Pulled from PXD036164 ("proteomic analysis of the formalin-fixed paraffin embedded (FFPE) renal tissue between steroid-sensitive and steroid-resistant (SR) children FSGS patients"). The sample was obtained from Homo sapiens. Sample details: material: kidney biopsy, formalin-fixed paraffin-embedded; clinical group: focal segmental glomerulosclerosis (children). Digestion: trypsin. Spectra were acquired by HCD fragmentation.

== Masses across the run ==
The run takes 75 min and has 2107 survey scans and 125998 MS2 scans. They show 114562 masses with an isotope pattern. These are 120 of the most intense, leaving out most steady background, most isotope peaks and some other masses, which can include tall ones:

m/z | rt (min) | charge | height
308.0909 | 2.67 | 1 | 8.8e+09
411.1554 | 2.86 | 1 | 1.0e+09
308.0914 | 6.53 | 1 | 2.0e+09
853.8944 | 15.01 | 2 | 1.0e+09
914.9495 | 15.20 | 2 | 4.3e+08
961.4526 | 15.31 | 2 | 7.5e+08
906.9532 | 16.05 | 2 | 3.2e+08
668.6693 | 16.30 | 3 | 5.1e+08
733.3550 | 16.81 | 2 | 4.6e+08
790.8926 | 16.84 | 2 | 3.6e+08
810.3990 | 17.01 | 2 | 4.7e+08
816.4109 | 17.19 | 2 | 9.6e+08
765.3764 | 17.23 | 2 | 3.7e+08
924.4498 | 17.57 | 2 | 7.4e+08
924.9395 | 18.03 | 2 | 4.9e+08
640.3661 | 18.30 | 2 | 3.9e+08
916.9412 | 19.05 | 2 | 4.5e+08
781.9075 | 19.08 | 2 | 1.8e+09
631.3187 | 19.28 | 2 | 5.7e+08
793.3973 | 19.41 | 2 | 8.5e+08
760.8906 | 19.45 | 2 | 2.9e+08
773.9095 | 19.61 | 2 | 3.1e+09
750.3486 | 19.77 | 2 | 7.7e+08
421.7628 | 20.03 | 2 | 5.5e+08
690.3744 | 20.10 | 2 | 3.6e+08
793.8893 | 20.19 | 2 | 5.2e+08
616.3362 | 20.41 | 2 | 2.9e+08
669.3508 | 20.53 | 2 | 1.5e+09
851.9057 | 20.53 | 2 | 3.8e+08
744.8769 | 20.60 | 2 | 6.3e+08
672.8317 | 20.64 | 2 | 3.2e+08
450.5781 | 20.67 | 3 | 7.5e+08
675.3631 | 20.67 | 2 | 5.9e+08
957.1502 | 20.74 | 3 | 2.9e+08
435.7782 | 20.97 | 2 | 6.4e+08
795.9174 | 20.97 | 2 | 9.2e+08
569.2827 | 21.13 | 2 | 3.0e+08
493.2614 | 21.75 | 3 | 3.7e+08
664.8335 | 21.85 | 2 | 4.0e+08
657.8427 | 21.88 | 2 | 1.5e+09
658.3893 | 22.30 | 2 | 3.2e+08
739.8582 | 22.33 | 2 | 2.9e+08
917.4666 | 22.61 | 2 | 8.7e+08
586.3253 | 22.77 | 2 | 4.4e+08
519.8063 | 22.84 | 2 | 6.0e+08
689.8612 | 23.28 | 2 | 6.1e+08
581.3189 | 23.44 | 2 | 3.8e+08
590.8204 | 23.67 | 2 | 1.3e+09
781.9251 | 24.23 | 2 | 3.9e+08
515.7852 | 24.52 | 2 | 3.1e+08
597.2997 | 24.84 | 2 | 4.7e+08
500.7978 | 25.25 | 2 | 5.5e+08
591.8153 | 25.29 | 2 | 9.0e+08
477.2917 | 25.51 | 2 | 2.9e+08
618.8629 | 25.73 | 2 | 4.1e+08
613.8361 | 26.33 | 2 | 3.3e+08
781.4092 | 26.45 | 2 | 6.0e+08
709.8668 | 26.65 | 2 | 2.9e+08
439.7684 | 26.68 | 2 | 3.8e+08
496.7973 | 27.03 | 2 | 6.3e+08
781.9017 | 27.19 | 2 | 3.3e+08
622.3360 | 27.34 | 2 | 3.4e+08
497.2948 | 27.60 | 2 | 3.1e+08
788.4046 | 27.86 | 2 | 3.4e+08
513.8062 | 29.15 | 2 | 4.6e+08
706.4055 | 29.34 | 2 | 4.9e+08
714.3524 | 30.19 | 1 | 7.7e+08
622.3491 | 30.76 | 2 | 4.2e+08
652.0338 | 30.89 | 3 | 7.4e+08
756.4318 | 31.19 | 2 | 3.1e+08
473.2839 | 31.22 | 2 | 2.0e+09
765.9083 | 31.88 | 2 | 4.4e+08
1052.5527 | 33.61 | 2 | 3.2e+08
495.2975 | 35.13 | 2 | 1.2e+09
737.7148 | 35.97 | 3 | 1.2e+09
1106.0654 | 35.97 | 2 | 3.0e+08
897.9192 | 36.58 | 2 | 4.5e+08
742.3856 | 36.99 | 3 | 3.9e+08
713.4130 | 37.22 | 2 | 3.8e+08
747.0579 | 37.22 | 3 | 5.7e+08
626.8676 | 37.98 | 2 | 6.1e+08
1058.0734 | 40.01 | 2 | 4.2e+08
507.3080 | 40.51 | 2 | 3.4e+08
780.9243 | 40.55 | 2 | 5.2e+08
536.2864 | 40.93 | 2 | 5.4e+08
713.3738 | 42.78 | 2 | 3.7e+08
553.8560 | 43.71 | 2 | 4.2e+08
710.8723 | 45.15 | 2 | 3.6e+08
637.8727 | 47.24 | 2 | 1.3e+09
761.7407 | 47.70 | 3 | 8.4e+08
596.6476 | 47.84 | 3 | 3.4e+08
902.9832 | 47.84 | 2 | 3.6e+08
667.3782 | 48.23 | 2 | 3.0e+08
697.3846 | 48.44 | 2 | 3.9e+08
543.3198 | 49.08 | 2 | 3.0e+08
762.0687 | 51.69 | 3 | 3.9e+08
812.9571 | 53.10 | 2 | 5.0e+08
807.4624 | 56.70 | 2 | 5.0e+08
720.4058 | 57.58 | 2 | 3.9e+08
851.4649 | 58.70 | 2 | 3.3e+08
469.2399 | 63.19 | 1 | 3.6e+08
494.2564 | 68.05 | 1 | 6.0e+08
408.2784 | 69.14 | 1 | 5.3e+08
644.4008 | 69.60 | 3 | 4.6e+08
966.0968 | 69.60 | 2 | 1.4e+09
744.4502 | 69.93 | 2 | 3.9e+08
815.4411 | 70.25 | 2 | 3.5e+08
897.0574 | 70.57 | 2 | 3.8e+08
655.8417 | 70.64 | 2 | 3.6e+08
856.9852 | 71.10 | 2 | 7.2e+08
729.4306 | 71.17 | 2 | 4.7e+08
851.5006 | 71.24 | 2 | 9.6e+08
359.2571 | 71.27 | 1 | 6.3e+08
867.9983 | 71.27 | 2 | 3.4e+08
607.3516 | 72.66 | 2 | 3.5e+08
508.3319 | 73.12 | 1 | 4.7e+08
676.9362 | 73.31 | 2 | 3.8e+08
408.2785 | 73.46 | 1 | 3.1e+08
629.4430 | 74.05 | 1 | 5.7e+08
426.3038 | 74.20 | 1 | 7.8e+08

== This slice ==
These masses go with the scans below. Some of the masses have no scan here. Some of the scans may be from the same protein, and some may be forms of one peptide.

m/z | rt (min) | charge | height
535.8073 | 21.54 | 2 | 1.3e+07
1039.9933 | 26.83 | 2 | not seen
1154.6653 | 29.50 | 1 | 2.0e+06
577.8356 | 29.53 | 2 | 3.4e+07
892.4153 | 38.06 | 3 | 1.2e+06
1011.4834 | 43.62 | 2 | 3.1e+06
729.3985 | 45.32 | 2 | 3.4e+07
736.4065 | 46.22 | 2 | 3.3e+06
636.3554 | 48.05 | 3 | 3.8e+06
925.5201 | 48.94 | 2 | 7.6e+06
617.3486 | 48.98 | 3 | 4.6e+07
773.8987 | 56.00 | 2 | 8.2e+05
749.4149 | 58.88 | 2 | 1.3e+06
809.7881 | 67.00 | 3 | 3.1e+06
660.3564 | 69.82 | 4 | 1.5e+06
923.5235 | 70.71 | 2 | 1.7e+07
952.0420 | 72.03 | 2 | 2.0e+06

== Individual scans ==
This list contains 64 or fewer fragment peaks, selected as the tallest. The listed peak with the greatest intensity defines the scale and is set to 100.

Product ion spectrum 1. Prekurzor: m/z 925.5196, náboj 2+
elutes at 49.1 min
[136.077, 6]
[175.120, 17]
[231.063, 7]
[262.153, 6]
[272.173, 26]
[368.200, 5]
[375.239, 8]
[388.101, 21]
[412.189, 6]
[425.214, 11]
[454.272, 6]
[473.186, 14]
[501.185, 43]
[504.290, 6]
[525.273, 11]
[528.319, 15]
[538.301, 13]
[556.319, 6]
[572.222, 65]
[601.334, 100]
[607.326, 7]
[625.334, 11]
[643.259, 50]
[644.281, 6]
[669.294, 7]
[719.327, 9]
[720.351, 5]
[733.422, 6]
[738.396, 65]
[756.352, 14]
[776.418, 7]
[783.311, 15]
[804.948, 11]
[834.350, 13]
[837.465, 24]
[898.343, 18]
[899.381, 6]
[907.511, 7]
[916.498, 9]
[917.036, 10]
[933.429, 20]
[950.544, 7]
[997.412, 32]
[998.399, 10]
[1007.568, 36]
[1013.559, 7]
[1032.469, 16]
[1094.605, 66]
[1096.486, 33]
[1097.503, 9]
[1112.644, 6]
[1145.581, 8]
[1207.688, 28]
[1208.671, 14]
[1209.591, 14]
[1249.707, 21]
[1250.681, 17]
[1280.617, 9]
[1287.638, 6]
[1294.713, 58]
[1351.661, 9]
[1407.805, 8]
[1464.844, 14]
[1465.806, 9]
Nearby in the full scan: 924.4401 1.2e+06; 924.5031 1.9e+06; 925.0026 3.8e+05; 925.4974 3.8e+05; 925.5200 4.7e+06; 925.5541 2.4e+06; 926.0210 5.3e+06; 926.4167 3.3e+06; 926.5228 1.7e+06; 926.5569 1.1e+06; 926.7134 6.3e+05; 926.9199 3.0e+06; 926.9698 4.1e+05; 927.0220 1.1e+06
Annotated peaks: y1 175.120; y2 262.153; b5-18 368.200; y3 375.239; b6-18 425.214; y9^2+ 504.290; a7 528.319; b7-18 538.301; b7 556.319; y5 601.334; b8-18 625.334; y6 738.396; y16^2+ 804.948; y7 837.465; precursor-18^2+ 916.498; y8 950.544; y9 1007.568; b12 1013.559; y10 1094.605; b13 1112.644; y11 1207.688; b14 1249.707; y12 1294.713; y13 1407.805; y14 1464.844
Top candidate: AGLGSGLSLSGLVHPELSR
Probability: 99%
Alternative assignments: nothing close

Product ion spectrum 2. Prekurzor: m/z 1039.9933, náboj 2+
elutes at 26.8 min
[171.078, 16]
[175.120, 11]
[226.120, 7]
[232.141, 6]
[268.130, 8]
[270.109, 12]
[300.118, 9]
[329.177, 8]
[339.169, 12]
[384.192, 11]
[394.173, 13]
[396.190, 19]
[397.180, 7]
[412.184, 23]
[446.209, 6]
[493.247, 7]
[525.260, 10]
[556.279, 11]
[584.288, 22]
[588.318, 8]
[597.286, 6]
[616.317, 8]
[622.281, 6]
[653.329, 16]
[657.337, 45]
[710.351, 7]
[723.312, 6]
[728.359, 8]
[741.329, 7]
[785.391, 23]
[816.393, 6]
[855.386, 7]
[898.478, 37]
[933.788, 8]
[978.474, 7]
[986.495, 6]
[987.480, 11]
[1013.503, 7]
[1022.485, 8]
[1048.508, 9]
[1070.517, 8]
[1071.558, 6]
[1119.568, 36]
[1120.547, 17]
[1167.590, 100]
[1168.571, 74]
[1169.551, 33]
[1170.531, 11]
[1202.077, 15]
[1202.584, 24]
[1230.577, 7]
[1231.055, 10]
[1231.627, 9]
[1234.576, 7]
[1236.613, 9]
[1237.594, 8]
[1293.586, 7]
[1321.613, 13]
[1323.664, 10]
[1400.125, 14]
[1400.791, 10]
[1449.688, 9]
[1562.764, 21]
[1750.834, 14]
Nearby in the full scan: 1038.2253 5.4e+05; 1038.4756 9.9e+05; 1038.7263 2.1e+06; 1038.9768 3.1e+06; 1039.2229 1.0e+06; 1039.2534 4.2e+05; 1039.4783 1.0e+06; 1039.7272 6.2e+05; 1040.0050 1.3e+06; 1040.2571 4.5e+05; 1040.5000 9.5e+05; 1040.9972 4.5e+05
Annotated peaks: y1 175.120; b7-17 741.329; y7 1022.485; y8 1119.568; y9 1234.576; y10 1321.613; y11 1449.688; y12 1562.764
Top candidate: (+57.02)-EGMAALQSDPWQQELYR
Probability: 35%
Alternative assignments: nothing close

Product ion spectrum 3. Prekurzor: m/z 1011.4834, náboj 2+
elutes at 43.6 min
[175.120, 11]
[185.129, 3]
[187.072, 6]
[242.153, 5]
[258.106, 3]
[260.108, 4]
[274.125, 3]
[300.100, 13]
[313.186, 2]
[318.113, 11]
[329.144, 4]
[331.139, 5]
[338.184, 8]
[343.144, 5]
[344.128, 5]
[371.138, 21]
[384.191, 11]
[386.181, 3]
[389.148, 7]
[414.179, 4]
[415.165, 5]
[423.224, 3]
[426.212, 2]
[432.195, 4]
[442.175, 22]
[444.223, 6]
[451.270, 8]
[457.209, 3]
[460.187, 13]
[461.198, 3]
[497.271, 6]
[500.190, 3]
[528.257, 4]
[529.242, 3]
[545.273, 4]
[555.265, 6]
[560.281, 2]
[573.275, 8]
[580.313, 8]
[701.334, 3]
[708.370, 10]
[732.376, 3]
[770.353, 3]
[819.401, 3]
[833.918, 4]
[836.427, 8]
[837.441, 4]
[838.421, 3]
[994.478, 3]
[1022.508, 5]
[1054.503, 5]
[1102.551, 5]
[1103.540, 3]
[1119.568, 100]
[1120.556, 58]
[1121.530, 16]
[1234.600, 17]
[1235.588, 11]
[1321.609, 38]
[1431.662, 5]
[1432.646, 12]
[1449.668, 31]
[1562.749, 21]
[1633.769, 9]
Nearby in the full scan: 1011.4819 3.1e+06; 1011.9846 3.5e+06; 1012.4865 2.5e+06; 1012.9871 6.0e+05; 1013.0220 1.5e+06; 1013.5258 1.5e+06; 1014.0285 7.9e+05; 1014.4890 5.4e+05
Annotated peaks: y1 175.120; internal-AL 185.129; b2 187.072; internal-LQ 242.153; internal-GMA 260.108; internal-MAA 274.125; b3-18 300.100; internal-ALQ 313.186; b3 318.113; y2 338.184; b4-18 371.138; b4 389.148; a5 432.195; b5-18 442.175; y3 451.270; b5 460.187; a6 545.273; b6-18 555.265; y8^2+ 560.281; b6 573.275; y4 580.313; b7 701.334; y5 708.370; b8-18 770.353; y6-17 819.401; y6 836.427; y7 1022.508; y8-17 1102.551; y8 1119.568; y9 1234.600; y10 1321.609; y11-18 1431.662; y11-17 1432.646; y11 1449.668; y12 1562.749; y13 1633.769
Top candidate: EGMAALQSDPWQQELYR
Probability: 99%
Alternative assignments: nothing close

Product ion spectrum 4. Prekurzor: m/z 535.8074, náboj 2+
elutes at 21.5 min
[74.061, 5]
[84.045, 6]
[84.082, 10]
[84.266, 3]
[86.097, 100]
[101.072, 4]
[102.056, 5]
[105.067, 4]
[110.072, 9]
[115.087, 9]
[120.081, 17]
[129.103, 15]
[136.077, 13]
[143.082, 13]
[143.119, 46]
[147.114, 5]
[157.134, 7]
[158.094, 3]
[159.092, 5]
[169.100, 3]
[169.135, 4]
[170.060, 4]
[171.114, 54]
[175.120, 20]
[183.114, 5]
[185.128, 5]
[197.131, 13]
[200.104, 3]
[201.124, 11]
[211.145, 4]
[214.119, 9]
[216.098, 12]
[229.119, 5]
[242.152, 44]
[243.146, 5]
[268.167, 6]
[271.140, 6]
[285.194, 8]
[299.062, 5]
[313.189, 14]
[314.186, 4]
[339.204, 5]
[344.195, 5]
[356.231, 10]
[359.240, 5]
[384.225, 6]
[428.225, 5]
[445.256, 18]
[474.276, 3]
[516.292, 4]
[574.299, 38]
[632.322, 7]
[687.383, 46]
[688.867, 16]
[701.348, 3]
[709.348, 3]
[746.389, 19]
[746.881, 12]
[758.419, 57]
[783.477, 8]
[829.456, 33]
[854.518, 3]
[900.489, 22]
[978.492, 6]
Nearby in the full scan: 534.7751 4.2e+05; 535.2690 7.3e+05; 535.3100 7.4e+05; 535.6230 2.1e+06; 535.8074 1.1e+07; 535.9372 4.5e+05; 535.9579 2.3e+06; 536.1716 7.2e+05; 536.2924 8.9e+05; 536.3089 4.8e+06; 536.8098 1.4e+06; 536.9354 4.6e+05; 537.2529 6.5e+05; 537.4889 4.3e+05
Annotated peaks: E-18 immonium 84.045; L/I immonium 86.097; E immonium 102.056; internal-AA-28 115.087; internal-AA 143.082; a2 143.119; internal-LA-28 157.134; y1-17 158.094; b2 171.114; y1 175.120; internal-LA 185.128; internal-AAA 214.119; b3 242.152; internal-NK(+27.99)-28 243.146; internal-NK(+27.99) 271.140; a4 285.194; b4 313.189; y2-17 314.186; y5^2+ 344.195; a5 356.231; b5 384.225; y3-17 428.225; y3 445.256; y4 574.299; y5 687.383; y6 758.419; y7 829.456; y8 900.489
Top candidate: GLAAALENK(+27.99)R
Probability: 90%
Alternative assignments: nothing close

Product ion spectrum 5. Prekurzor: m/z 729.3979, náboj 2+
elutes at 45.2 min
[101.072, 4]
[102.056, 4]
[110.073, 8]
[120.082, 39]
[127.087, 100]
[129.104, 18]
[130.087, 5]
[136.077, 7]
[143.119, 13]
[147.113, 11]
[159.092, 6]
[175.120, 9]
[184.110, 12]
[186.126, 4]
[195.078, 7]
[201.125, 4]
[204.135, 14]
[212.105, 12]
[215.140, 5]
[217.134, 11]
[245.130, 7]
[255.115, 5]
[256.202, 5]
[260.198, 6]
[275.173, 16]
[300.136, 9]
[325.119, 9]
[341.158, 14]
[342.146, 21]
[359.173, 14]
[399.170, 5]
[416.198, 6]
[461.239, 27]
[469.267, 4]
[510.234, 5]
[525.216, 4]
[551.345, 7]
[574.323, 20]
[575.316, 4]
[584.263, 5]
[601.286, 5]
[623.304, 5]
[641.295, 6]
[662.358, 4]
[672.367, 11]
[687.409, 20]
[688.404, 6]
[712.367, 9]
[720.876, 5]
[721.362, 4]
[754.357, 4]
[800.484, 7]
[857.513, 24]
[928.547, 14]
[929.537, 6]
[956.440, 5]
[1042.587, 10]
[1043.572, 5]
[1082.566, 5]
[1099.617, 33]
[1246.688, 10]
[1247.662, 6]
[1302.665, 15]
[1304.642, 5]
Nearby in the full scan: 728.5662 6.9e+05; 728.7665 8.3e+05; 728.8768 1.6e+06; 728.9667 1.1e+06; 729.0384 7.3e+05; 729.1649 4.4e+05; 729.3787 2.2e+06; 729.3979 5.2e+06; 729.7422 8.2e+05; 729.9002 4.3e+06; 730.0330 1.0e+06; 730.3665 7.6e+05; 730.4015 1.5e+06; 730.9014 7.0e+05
Annotated peaks: E immonium 102.056; F immonium 120.082; y1-18 129.104; y1-17 130.087; y1 147.113; a2 184.110; y2-18 186.126; b2-17 195.078; y2 204.135; b2 212.105; internal-PF-28 217.134; internal-PF 245.130; y3 275.173; b3-18 341.158; b3-17 342.146; b3 359.173; b4-17 399.170; b4 416.198; y5 461.239; y6 574.323; y14^2+ 672.367; y7 687.409; precursor-17^2+ 720.876; b8-17 754.357; y8 800.484; y9 857.513; y10 928.547; y11 1042.587; y12 1099.617; y13 1246.688
Top candidate: NPFGNAGLLLGEAGK
Probability: 99%
Alternative assignments: nothing close

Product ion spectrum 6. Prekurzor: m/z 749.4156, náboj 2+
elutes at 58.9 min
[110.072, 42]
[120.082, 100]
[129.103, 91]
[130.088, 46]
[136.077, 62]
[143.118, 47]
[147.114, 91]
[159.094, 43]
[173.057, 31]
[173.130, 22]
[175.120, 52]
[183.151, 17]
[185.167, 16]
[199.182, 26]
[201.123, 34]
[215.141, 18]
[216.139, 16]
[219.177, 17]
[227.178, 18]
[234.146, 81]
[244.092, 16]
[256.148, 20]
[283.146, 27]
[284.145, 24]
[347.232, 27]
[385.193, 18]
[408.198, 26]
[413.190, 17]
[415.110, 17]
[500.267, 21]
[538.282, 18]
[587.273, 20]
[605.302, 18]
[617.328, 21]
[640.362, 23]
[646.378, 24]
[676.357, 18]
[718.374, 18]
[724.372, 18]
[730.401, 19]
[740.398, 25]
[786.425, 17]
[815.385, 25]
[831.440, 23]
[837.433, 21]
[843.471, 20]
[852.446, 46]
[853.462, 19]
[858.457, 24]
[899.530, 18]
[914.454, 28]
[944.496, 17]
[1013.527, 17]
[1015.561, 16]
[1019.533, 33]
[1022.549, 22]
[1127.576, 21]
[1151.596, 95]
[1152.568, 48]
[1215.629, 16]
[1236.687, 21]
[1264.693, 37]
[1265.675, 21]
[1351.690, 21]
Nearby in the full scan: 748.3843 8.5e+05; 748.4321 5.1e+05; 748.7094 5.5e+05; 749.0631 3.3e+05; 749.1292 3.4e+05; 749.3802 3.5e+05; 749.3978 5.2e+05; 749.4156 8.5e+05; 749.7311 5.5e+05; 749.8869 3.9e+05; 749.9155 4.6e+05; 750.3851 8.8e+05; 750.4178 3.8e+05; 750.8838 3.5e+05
Annotated peaks: y1-18 129.103; y1-17 130.088; y1 147.114; W immonium 159.094; y2-18 216.139; y2 234.146; y3 347.232; b3 385.193; b5 640.362; y6 646.378; b12^2+ 676.357; precursor-18^2+ 740.398; b7 852.446; y8 858.457; b9 1022.549; b10 1151.596; a11 1236.687; b11 1264.693; b12 1351.690
Top candidate: (+27.99)-LGWVRPDLGELSK
Probability: 80%
Alternative assignments: nothing close

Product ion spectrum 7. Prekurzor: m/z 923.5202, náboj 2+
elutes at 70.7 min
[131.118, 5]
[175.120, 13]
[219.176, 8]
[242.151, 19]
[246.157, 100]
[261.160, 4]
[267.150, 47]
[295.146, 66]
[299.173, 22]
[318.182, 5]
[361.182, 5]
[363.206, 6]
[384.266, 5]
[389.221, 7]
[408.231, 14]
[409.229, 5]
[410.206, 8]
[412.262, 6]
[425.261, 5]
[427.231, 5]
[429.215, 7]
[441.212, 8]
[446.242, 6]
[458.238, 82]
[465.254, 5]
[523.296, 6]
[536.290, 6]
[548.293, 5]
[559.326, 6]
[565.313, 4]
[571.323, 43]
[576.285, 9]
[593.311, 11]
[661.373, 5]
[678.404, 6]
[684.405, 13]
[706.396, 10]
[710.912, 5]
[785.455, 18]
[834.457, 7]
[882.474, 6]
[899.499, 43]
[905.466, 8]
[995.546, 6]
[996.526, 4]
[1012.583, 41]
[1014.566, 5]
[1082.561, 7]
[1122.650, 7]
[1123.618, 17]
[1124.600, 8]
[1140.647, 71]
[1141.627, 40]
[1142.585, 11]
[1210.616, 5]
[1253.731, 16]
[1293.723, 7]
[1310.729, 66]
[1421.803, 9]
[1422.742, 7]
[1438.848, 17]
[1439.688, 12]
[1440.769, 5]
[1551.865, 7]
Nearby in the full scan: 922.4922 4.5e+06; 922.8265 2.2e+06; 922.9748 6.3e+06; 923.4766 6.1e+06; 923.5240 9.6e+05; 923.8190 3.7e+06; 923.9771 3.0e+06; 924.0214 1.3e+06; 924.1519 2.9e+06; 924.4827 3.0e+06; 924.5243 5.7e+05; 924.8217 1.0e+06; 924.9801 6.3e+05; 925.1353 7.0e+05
Annotated peaks: y1 175.120; internal-LQ 242.151; y2 246.157; internal-FL 261.160; a2 267.150; b2 295.146; internal-LQG 299.173; y3 361.182; internal-FLQ 389.221; b3 408.231; internal-QGIQ 427.231; y4-17 441.212; internal-FLQG 446.242; y4 458.238; b4 536.290; a5 565.313; y5 571.323; b5-17 576.285; b5 593.311; a6 678.404; y6 684.405; b6 706.396; y7 785.455; b7 834.457; y8-17 882.474; y8 899.499; y9 1012.583; y10-17 1123.618; y10 1140.647; y11 1253.731; y12-17 1293.723
Top candidate: FFLQGIQLNTILPDAR
Probability: 99%
Alternative assignments: nothing close

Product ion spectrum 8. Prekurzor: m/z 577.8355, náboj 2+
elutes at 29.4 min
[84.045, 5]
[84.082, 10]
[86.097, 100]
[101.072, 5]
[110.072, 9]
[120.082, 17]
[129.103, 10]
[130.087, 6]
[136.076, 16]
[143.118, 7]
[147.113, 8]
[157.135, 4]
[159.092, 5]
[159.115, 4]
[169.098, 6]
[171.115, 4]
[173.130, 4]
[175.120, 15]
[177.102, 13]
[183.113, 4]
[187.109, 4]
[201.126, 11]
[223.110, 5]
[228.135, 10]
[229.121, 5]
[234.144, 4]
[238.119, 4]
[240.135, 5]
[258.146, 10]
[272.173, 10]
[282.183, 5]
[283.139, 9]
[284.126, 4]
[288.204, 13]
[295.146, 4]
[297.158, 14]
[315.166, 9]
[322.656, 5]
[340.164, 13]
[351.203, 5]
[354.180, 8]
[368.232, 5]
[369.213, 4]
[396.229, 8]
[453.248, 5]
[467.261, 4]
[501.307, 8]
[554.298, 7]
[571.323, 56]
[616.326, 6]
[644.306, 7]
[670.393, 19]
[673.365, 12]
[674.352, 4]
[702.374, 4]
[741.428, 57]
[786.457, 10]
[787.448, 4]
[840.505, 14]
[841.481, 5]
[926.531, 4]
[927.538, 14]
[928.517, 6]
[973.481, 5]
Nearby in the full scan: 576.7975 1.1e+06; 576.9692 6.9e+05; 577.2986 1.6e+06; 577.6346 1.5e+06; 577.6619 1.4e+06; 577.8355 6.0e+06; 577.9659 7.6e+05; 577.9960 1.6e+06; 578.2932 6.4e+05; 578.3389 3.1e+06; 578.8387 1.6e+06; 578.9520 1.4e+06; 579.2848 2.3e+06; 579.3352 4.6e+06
Annotated peaks: E-18 immonium 84.045; L/I immonium 86.097; internal-GL-28 143.118; internal-SV-28 159.115; internal-SV-18 169.098; internal-GL 171.115; internal-LS-28 173.130; y1 175.120; internal-LS-18 183.113; internal-SV 187.109; internal-LS 201.126; b3 228.135; internal-GLS-18 240.135; internal-GLS 258.146; internal-PGE 284.126; y2 288.204; b4-18 297.158; b4 315.166; b5-18 396.229; b6-18 467.261; y5-17 554.298; y5 571.323; y6 670.393; y7 741.428; y8 840.505; y9 927.538
Top candidate: GGLSVAVPGEIR
Probability: 99%
Alternative assignments: nothing close

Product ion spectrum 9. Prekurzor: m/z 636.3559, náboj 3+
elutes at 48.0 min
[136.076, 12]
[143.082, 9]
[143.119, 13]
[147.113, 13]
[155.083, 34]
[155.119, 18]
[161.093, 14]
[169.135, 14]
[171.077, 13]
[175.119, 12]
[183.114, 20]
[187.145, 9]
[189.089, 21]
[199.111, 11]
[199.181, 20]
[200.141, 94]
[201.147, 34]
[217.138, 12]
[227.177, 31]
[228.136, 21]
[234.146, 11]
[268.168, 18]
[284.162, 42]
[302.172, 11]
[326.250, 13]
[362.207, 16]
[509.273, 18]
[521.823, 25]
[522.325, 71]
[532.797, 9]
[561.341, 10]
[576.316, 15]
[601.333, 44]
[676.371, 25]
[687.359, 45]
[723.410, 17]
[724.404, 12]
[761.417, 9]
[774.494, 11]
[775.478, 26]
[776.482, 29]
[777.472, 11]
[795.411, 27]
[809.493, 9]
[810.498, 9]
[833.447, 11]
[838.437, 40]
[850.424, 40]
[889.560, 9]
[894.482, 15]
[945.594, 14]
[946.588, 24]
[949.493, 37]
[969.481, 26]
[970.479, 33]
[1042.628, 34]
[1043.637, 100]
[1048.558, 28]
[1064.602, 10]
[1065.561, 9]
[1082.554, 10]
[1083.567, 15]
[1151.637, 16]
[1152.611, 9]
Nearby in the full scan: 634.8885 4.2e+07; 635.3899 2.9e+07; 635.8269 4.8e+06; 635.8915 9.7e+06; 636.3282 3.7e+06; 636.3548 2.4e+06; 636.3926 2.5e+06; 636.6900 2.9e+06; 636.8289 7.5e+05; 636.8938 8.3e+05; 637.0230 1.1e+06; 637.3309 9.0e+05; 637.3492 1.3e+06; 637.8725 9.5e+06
Annotated peaks: y1 175.119; y9^2+ 532.797; y10^2+ 576.316; y5 601.333; y12^2+ 676.371; y13-17^2+ 724.404; y14^2+ 761.417; y6 795.411; y16^2+ 833.447; y7 894.482; y9 1064.602; y10 1151.637
Top candidate: AGLGSGLSLSGLVH(+57.02)PELSR
Probability: 40%
Alternative assignments: nothing close

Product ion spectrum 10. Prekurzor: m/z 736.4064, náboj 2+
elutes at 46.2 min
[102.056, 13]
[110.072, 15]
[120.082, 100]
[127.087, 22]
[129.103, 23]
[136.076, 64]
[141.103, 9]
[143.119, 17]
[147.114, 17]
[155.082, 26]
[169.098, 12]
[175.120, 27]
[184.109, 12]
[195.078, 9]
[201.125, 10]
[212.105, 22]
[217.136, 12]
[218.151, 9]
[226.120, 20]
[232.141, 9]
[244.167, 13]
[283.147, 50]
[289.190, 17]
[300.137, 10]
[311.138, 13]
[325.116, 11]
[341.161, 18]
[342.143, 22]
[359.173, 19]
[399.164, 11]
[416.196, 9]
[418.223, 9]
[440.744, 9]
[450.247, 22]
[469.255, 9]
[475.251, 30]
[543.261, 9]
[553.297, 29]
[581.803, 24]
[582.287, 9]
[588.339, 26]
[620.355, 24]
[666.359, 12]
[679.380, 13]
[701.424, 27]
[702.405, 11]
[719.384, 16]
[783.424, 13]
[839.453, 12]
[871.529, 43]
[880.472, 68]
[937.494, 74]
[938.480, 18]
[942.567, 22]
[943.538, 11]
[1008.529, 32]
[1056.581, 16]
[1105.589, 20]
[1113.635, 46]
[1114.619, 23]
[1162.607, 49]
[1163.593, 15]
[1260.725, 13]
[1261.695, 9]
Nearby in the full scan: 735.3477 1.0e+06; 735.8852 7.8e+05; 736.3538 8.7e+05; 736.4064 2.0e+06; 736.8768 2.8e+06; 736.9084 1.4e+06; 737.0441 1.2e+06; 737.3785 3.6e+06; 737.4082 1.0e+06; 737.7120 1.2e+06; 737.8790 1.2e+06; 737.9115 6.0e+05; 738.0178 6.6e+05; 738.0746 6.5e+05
Annotated peaks: -
Top candidate: no peptide assigned

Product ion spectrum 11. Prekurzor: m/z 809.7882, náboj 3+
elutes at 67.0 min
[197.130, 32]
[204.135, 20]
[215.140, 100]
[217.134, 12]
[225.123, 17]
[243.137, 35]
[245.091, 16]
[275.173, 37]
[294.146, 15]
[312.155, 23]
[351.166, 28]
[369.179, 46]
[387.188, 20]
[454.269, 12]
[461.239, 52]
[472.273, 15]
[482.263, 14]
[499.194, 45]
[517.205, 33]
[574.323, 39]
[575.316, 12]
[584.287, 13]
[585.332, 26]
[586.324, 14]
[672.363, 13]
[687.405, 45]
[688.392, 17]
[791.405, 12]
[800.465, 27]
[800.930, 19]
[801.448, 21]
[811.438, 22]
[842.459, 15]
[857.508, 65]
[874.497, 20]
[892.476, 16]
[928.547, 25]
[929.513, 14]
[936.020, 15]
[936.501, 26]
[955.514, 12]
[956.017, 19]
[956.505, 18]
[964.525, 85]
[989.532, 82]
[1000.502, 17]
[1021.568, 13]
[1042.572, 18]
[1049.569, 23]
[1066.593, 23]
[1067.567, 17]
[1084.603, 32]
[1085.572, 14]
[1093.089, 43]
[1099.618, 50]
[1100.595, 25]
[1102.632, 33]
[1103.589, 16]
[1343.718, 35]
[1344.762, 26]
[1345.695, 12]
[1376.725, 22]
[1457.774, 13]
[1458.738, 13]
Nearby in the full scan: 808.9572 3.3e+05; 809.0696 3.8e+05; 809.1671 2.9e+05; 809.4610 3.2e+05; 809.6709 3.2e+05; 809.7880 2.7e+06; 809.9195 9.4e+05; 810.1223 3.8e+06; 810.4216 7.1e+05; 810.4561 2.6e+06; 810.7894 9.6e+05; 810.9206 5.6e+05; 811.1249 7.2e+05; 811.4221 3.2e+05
Relative to scan 5, this peptide measures about 969.56 Da heavier. The peaks in common include that scan's y5, y6, y7, y9, y10, y11, y12 and y14^2+.
Annotated peaks: y2 204.135; a2 215.140; b2-18 225.123; b2 243.137; y3 275.173; b3-18 312.155; b4-18 369.179; b4 387.188; y5 461.239; b5-18 482.263; y6 574.323; y14^2+ 672.363; y7 687.405; y9 857.508; y10 928.547; y19^2+ 936.020; y20-18^2+ 955.514; y20-17^2+ 956.017; y20^2+ 964.525; y11 1042.572; y22^2+ 1049.569; b11-18 1066.593; b11-17 1067.567; b11 1084.603; y23^2+ 1093.089; y12 1099.618; b23-18^2+ 1103.589; y14 1343.718; y15 1457.774
Top candidate: ELSGLGSALK(+14.02)NPFGNAGLLLGEAGK
Probability: 80%
Alternative assignments: nothing close

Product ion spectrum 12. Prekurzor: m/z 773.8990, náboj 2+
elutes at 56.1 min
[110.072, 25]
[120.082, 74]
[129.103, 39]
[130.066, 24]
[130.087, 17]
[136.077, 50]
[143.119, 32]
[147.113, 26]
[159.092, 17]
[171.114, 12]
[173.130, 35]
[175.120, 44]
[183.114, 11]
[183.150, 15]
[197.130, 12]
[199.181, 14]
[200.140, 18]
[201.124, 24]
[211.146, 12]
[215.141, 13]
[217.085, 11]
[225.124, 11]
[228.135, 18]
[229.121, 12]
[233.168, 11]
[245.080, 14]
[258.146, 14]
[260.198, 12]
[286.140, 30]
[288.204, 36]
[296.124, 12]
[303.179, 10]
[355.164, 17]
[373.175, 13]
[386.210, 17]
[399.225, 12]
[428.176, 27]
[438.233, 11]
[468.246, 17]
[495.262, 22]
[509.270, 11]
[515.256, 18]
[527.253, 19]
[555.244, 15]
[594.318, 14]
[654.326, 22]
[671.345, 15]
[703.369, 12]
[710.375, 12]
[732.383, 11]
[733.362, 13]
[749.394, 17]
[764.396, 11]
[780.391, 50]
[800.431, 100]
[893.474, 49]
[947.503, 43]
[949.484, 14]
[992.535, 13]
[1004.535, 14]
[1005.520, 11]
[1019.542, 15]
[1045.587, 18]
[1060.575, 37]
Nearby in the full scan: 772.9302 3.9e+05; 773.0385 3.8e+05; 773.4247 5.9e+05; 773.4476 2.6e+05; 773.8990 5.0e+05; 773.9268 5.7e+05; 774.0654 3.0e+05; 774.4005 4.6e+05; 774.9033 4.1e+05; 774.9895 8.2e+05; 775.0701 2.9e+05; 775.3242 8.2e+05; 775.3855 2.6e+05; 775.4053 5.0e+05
Annotated peaks: F immonium 120.082; y1-18 129.103; y1-17 130.087; y1 147.113; a2 197.130; b2 225.124; internal-GEV 286.140; internal-EVGS 373.175; internal-VLGE 399.225; internal-PSEN 428.176; y4 438.233; y5 495.262; b5 555.244; y6 594.318; b7-18 749.394; y8 780.391; y9 893.474; y10 992.535
Top candidate: (+27.99)-VPSENVLGEVGSGFK
Probability: 90%
Alternative assignments: nothing close

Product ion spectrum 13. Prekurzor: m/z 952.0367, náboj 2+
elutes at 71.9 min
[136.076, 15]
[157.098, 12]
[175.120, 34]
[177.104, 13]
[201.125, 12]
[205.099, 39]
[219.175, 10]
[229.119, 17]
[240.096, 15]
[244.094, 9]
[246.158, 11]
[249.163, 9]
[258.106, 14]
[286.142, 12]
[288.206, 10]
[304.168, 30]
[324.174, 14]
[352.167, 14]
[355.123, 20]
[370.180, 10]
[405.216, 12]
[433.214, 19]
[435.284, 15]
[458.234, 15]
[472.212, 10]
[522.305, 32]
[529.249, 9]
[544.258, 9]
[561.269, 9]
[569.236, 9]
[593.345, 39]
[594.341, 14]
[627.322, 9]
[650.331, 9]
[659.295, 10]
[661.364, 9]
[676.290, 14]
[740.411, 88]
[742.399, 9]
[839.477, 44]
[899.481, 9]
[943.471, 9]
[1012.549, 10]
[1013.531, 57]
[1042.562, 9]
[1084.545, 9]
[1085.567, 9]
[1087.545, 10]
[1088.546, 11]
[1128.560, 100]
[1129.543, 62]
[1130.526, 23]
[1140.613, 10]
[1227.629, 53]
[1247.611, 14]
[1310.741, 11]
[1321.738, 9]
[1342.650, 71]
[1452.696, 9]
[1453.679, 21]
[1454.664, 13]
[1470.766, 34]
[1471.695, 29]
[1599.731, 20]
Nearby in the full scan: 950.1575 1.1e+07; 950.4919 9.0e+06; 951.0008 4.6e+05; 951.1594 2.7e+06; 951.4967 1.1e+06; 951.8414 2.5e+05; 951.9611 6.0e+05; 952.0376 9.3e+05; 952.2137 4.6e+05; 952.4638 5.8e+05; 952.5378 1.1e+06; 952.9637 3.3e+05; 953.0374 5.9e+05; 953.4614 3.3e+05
Annotated peaks: y1 175.120; a1 177.104; b1 205.099; y2 246.158; a2 324.174; b2 352.167; y4 458.234; b5 650.331; y8 899.481; y12 1310.741
Top candidate: (+57.02)-FFLQGIQLNTILPDAR
Probability: 40%
Alternative assignments: nothing close

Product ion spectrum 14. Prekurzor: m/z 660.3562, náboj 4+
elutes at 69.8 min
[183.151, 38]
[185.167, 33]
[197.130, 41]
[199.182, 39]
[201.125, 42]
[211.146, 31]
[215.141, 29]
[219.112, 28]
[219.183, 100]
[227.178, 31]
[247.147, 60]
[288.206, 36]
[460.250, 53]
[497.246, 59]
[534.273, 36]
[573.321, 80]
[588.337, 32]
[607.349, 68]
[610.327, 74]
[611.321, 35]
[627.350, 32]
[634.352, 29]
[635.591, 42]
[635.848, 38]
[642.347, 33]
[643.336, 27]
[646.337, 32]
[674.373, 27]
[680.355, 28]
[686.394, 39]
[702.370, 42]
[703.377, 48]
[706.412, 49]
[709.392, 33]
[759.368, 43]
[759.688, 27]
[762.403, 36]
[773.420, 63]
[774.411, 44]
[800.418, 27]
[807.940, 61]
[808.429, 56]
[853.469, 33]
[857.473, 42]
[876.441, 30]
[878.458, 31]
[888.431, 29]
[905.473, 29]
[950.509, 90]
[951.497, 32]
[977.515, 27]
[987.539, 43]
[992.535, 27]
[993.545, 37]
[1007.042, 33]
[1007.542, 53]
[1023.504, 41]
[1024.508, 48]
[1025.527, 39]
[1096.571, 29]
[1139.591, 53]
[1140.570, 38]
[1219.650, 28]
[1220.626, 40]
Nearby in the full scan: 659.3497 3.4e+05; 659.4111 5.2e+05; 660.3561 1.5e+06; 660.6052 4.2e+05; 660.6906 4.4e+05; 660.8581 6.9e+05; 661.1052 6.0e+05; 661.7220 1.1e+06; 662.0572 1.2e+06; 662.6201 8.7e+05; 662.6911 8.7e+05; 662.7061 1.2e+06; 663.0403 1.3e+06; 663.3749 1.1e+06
Annotated peaks: b2 197.130; y5 573.321; y23^4+ 611.321; y24^4+ 635.591; y6 686.394; y15^2+ 807.940; y16^2+ 857.473; y18^2+ 950.509; y19^2+ 1007.042; y19^2+ M+1 1007.542; y9 1025.527
Top candidate: VPSENVLGEVGSGFK(+14.02)VAMHILNNGR
Probability: 35%
Alternative assignments: nothing close

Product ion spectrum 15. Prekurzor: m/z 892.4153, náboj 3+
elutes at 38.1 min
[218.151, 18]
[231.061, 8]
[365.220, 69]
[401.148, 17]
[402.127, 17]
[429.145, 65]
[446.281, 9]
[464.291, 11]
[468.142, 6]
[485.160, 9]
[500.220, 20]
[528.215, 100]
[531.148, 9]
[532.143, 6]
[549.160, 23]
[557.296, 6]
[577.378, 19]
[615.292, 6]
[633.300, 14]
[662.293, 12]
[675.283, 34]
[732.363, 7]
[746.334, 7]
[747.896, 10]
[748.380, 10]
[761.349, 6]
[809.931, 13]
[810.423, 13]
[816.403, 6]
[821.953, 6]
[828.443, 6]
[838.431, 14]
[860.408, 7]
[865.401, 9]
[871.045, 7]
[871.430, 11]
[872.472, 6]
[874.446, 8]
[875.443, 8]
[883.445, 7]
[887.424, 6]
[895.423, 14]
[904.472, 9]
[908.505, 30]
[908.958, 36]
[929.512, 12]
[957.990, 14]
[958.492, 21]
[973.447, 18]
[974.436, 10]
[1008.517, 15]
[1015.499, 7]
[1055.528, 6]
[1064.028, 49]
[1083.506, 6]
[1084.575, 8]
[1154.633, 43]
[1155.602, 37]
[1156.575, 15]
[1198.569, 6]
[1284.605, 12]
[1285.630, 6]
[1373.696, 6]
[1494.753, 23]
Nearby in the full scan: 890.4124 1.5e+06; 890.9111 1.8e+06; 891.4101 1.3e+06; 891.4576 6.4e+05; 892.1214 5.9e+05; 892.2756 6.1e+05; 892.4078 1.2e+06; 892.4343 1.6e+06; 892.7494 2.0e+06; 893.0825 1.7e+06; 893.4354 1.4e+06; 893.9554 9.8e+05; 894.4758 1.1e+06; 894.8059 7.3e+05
Annotated peaks: b2 231.061; b4 402.127; y3 446.281; b5-64 485.160; b5-18 531.148; b5-17 532.143; b5 549.160; internal-PDVPSH 633.300; internal-PSHPQD 662.293; y13^2+ 747.896; y14^2+ 816.403; y7 872.472; y8 929.512; y17^2+ 957.990; y17^2+ M+1 958.492; y18^2+ 1015.499; y19-17^2+ 1055.528; y19^2+ 1064.028; y10 1154.633; y13 1494.753
Top candidate: DDGNM(+15.99)PDVPSHPQDPQGPSLEWLK
Probability: 90%
Alternative assignments: nothing close

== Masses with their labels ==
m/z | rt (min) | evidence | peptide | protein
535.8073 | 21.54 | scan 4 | GLAAALENK(+27.99)R | GGT1
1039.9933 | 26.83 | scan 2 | (+57.02)-EGMAALQSDPWQQELYR (only a guess) | ACADVL, if the peptide is right
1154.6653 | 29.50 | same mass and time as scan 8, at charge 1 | GGLSVAVPGEIR | GGT1 (or a close relative)
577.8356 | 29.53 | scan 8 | GGLSVAVPGEIR | GGT1 (or a close relative)
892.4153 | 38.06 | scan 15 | DDGNM(+15.99)PDVPSHPQDPQGPSLEWLK | NDUFA3
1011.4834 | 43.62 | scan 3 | EGMAALQSDPWQQELYR | ACADVL
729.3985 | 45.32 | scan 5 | NPFGNAGLLLGEAGK | ACADVL
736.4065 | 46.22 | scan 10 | unknown | -
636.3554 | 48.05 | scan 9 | AGLGSGLSLSGLVH(+57.02)PELSR (only a guess) | ACADVL, if the peptide is right
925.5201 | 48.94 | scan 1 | AGLGSGLSLSGLVHPELSR | ACADVL
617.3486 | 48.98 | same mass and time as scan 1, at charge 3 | AGLGSGLSLSGLVHPELSR | ACADVL
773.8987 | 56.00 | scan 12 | (+27.99)-VPSENVLGEVGSGFK | ACADVL
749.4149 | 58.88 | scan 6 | (+27.99)-LGWVRPDLGELSK (uncertain) | NDUFA8, if the peptide is right
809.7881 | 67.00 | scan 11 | ELSGLGSALK(+14.02)NPFGNAGLLLGEAGK (uncertain) | ACADVL, if the peptide is right
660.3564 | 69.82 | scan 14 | VPSENVLGEVGSGFK(+14.02)VAMHILNNGR (only a guess) | ACADVL, if the peptide is right
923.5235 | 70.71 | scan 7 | FFLQGIQLNTILPDAR | LAMP1
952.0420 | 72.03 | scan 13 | (+57.02)-FFLQGIQLNTILPDAR (only a guess) | LAMP1, if the peptide is right

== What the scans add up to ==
- Scans 1, 3, 5 and 12: 4 peptides of Very long-chain specific acyl-CoA dehydrogenase, mitochondrial (ACADVL, P49748). These scans cover residues 317-331, 493-507, 513-531 and 616-632 of its 655 residues. Scans 2, 9, 11 and 14 may belong here too.
- Scans 4 and 8: 2 peptides of Glutathione hydrolase 1 proenzyme (GGT1, P19440). These scans cover residues 128-139 and 173-182 of its 569 residues. 1 of the peptides could also come from a close relative.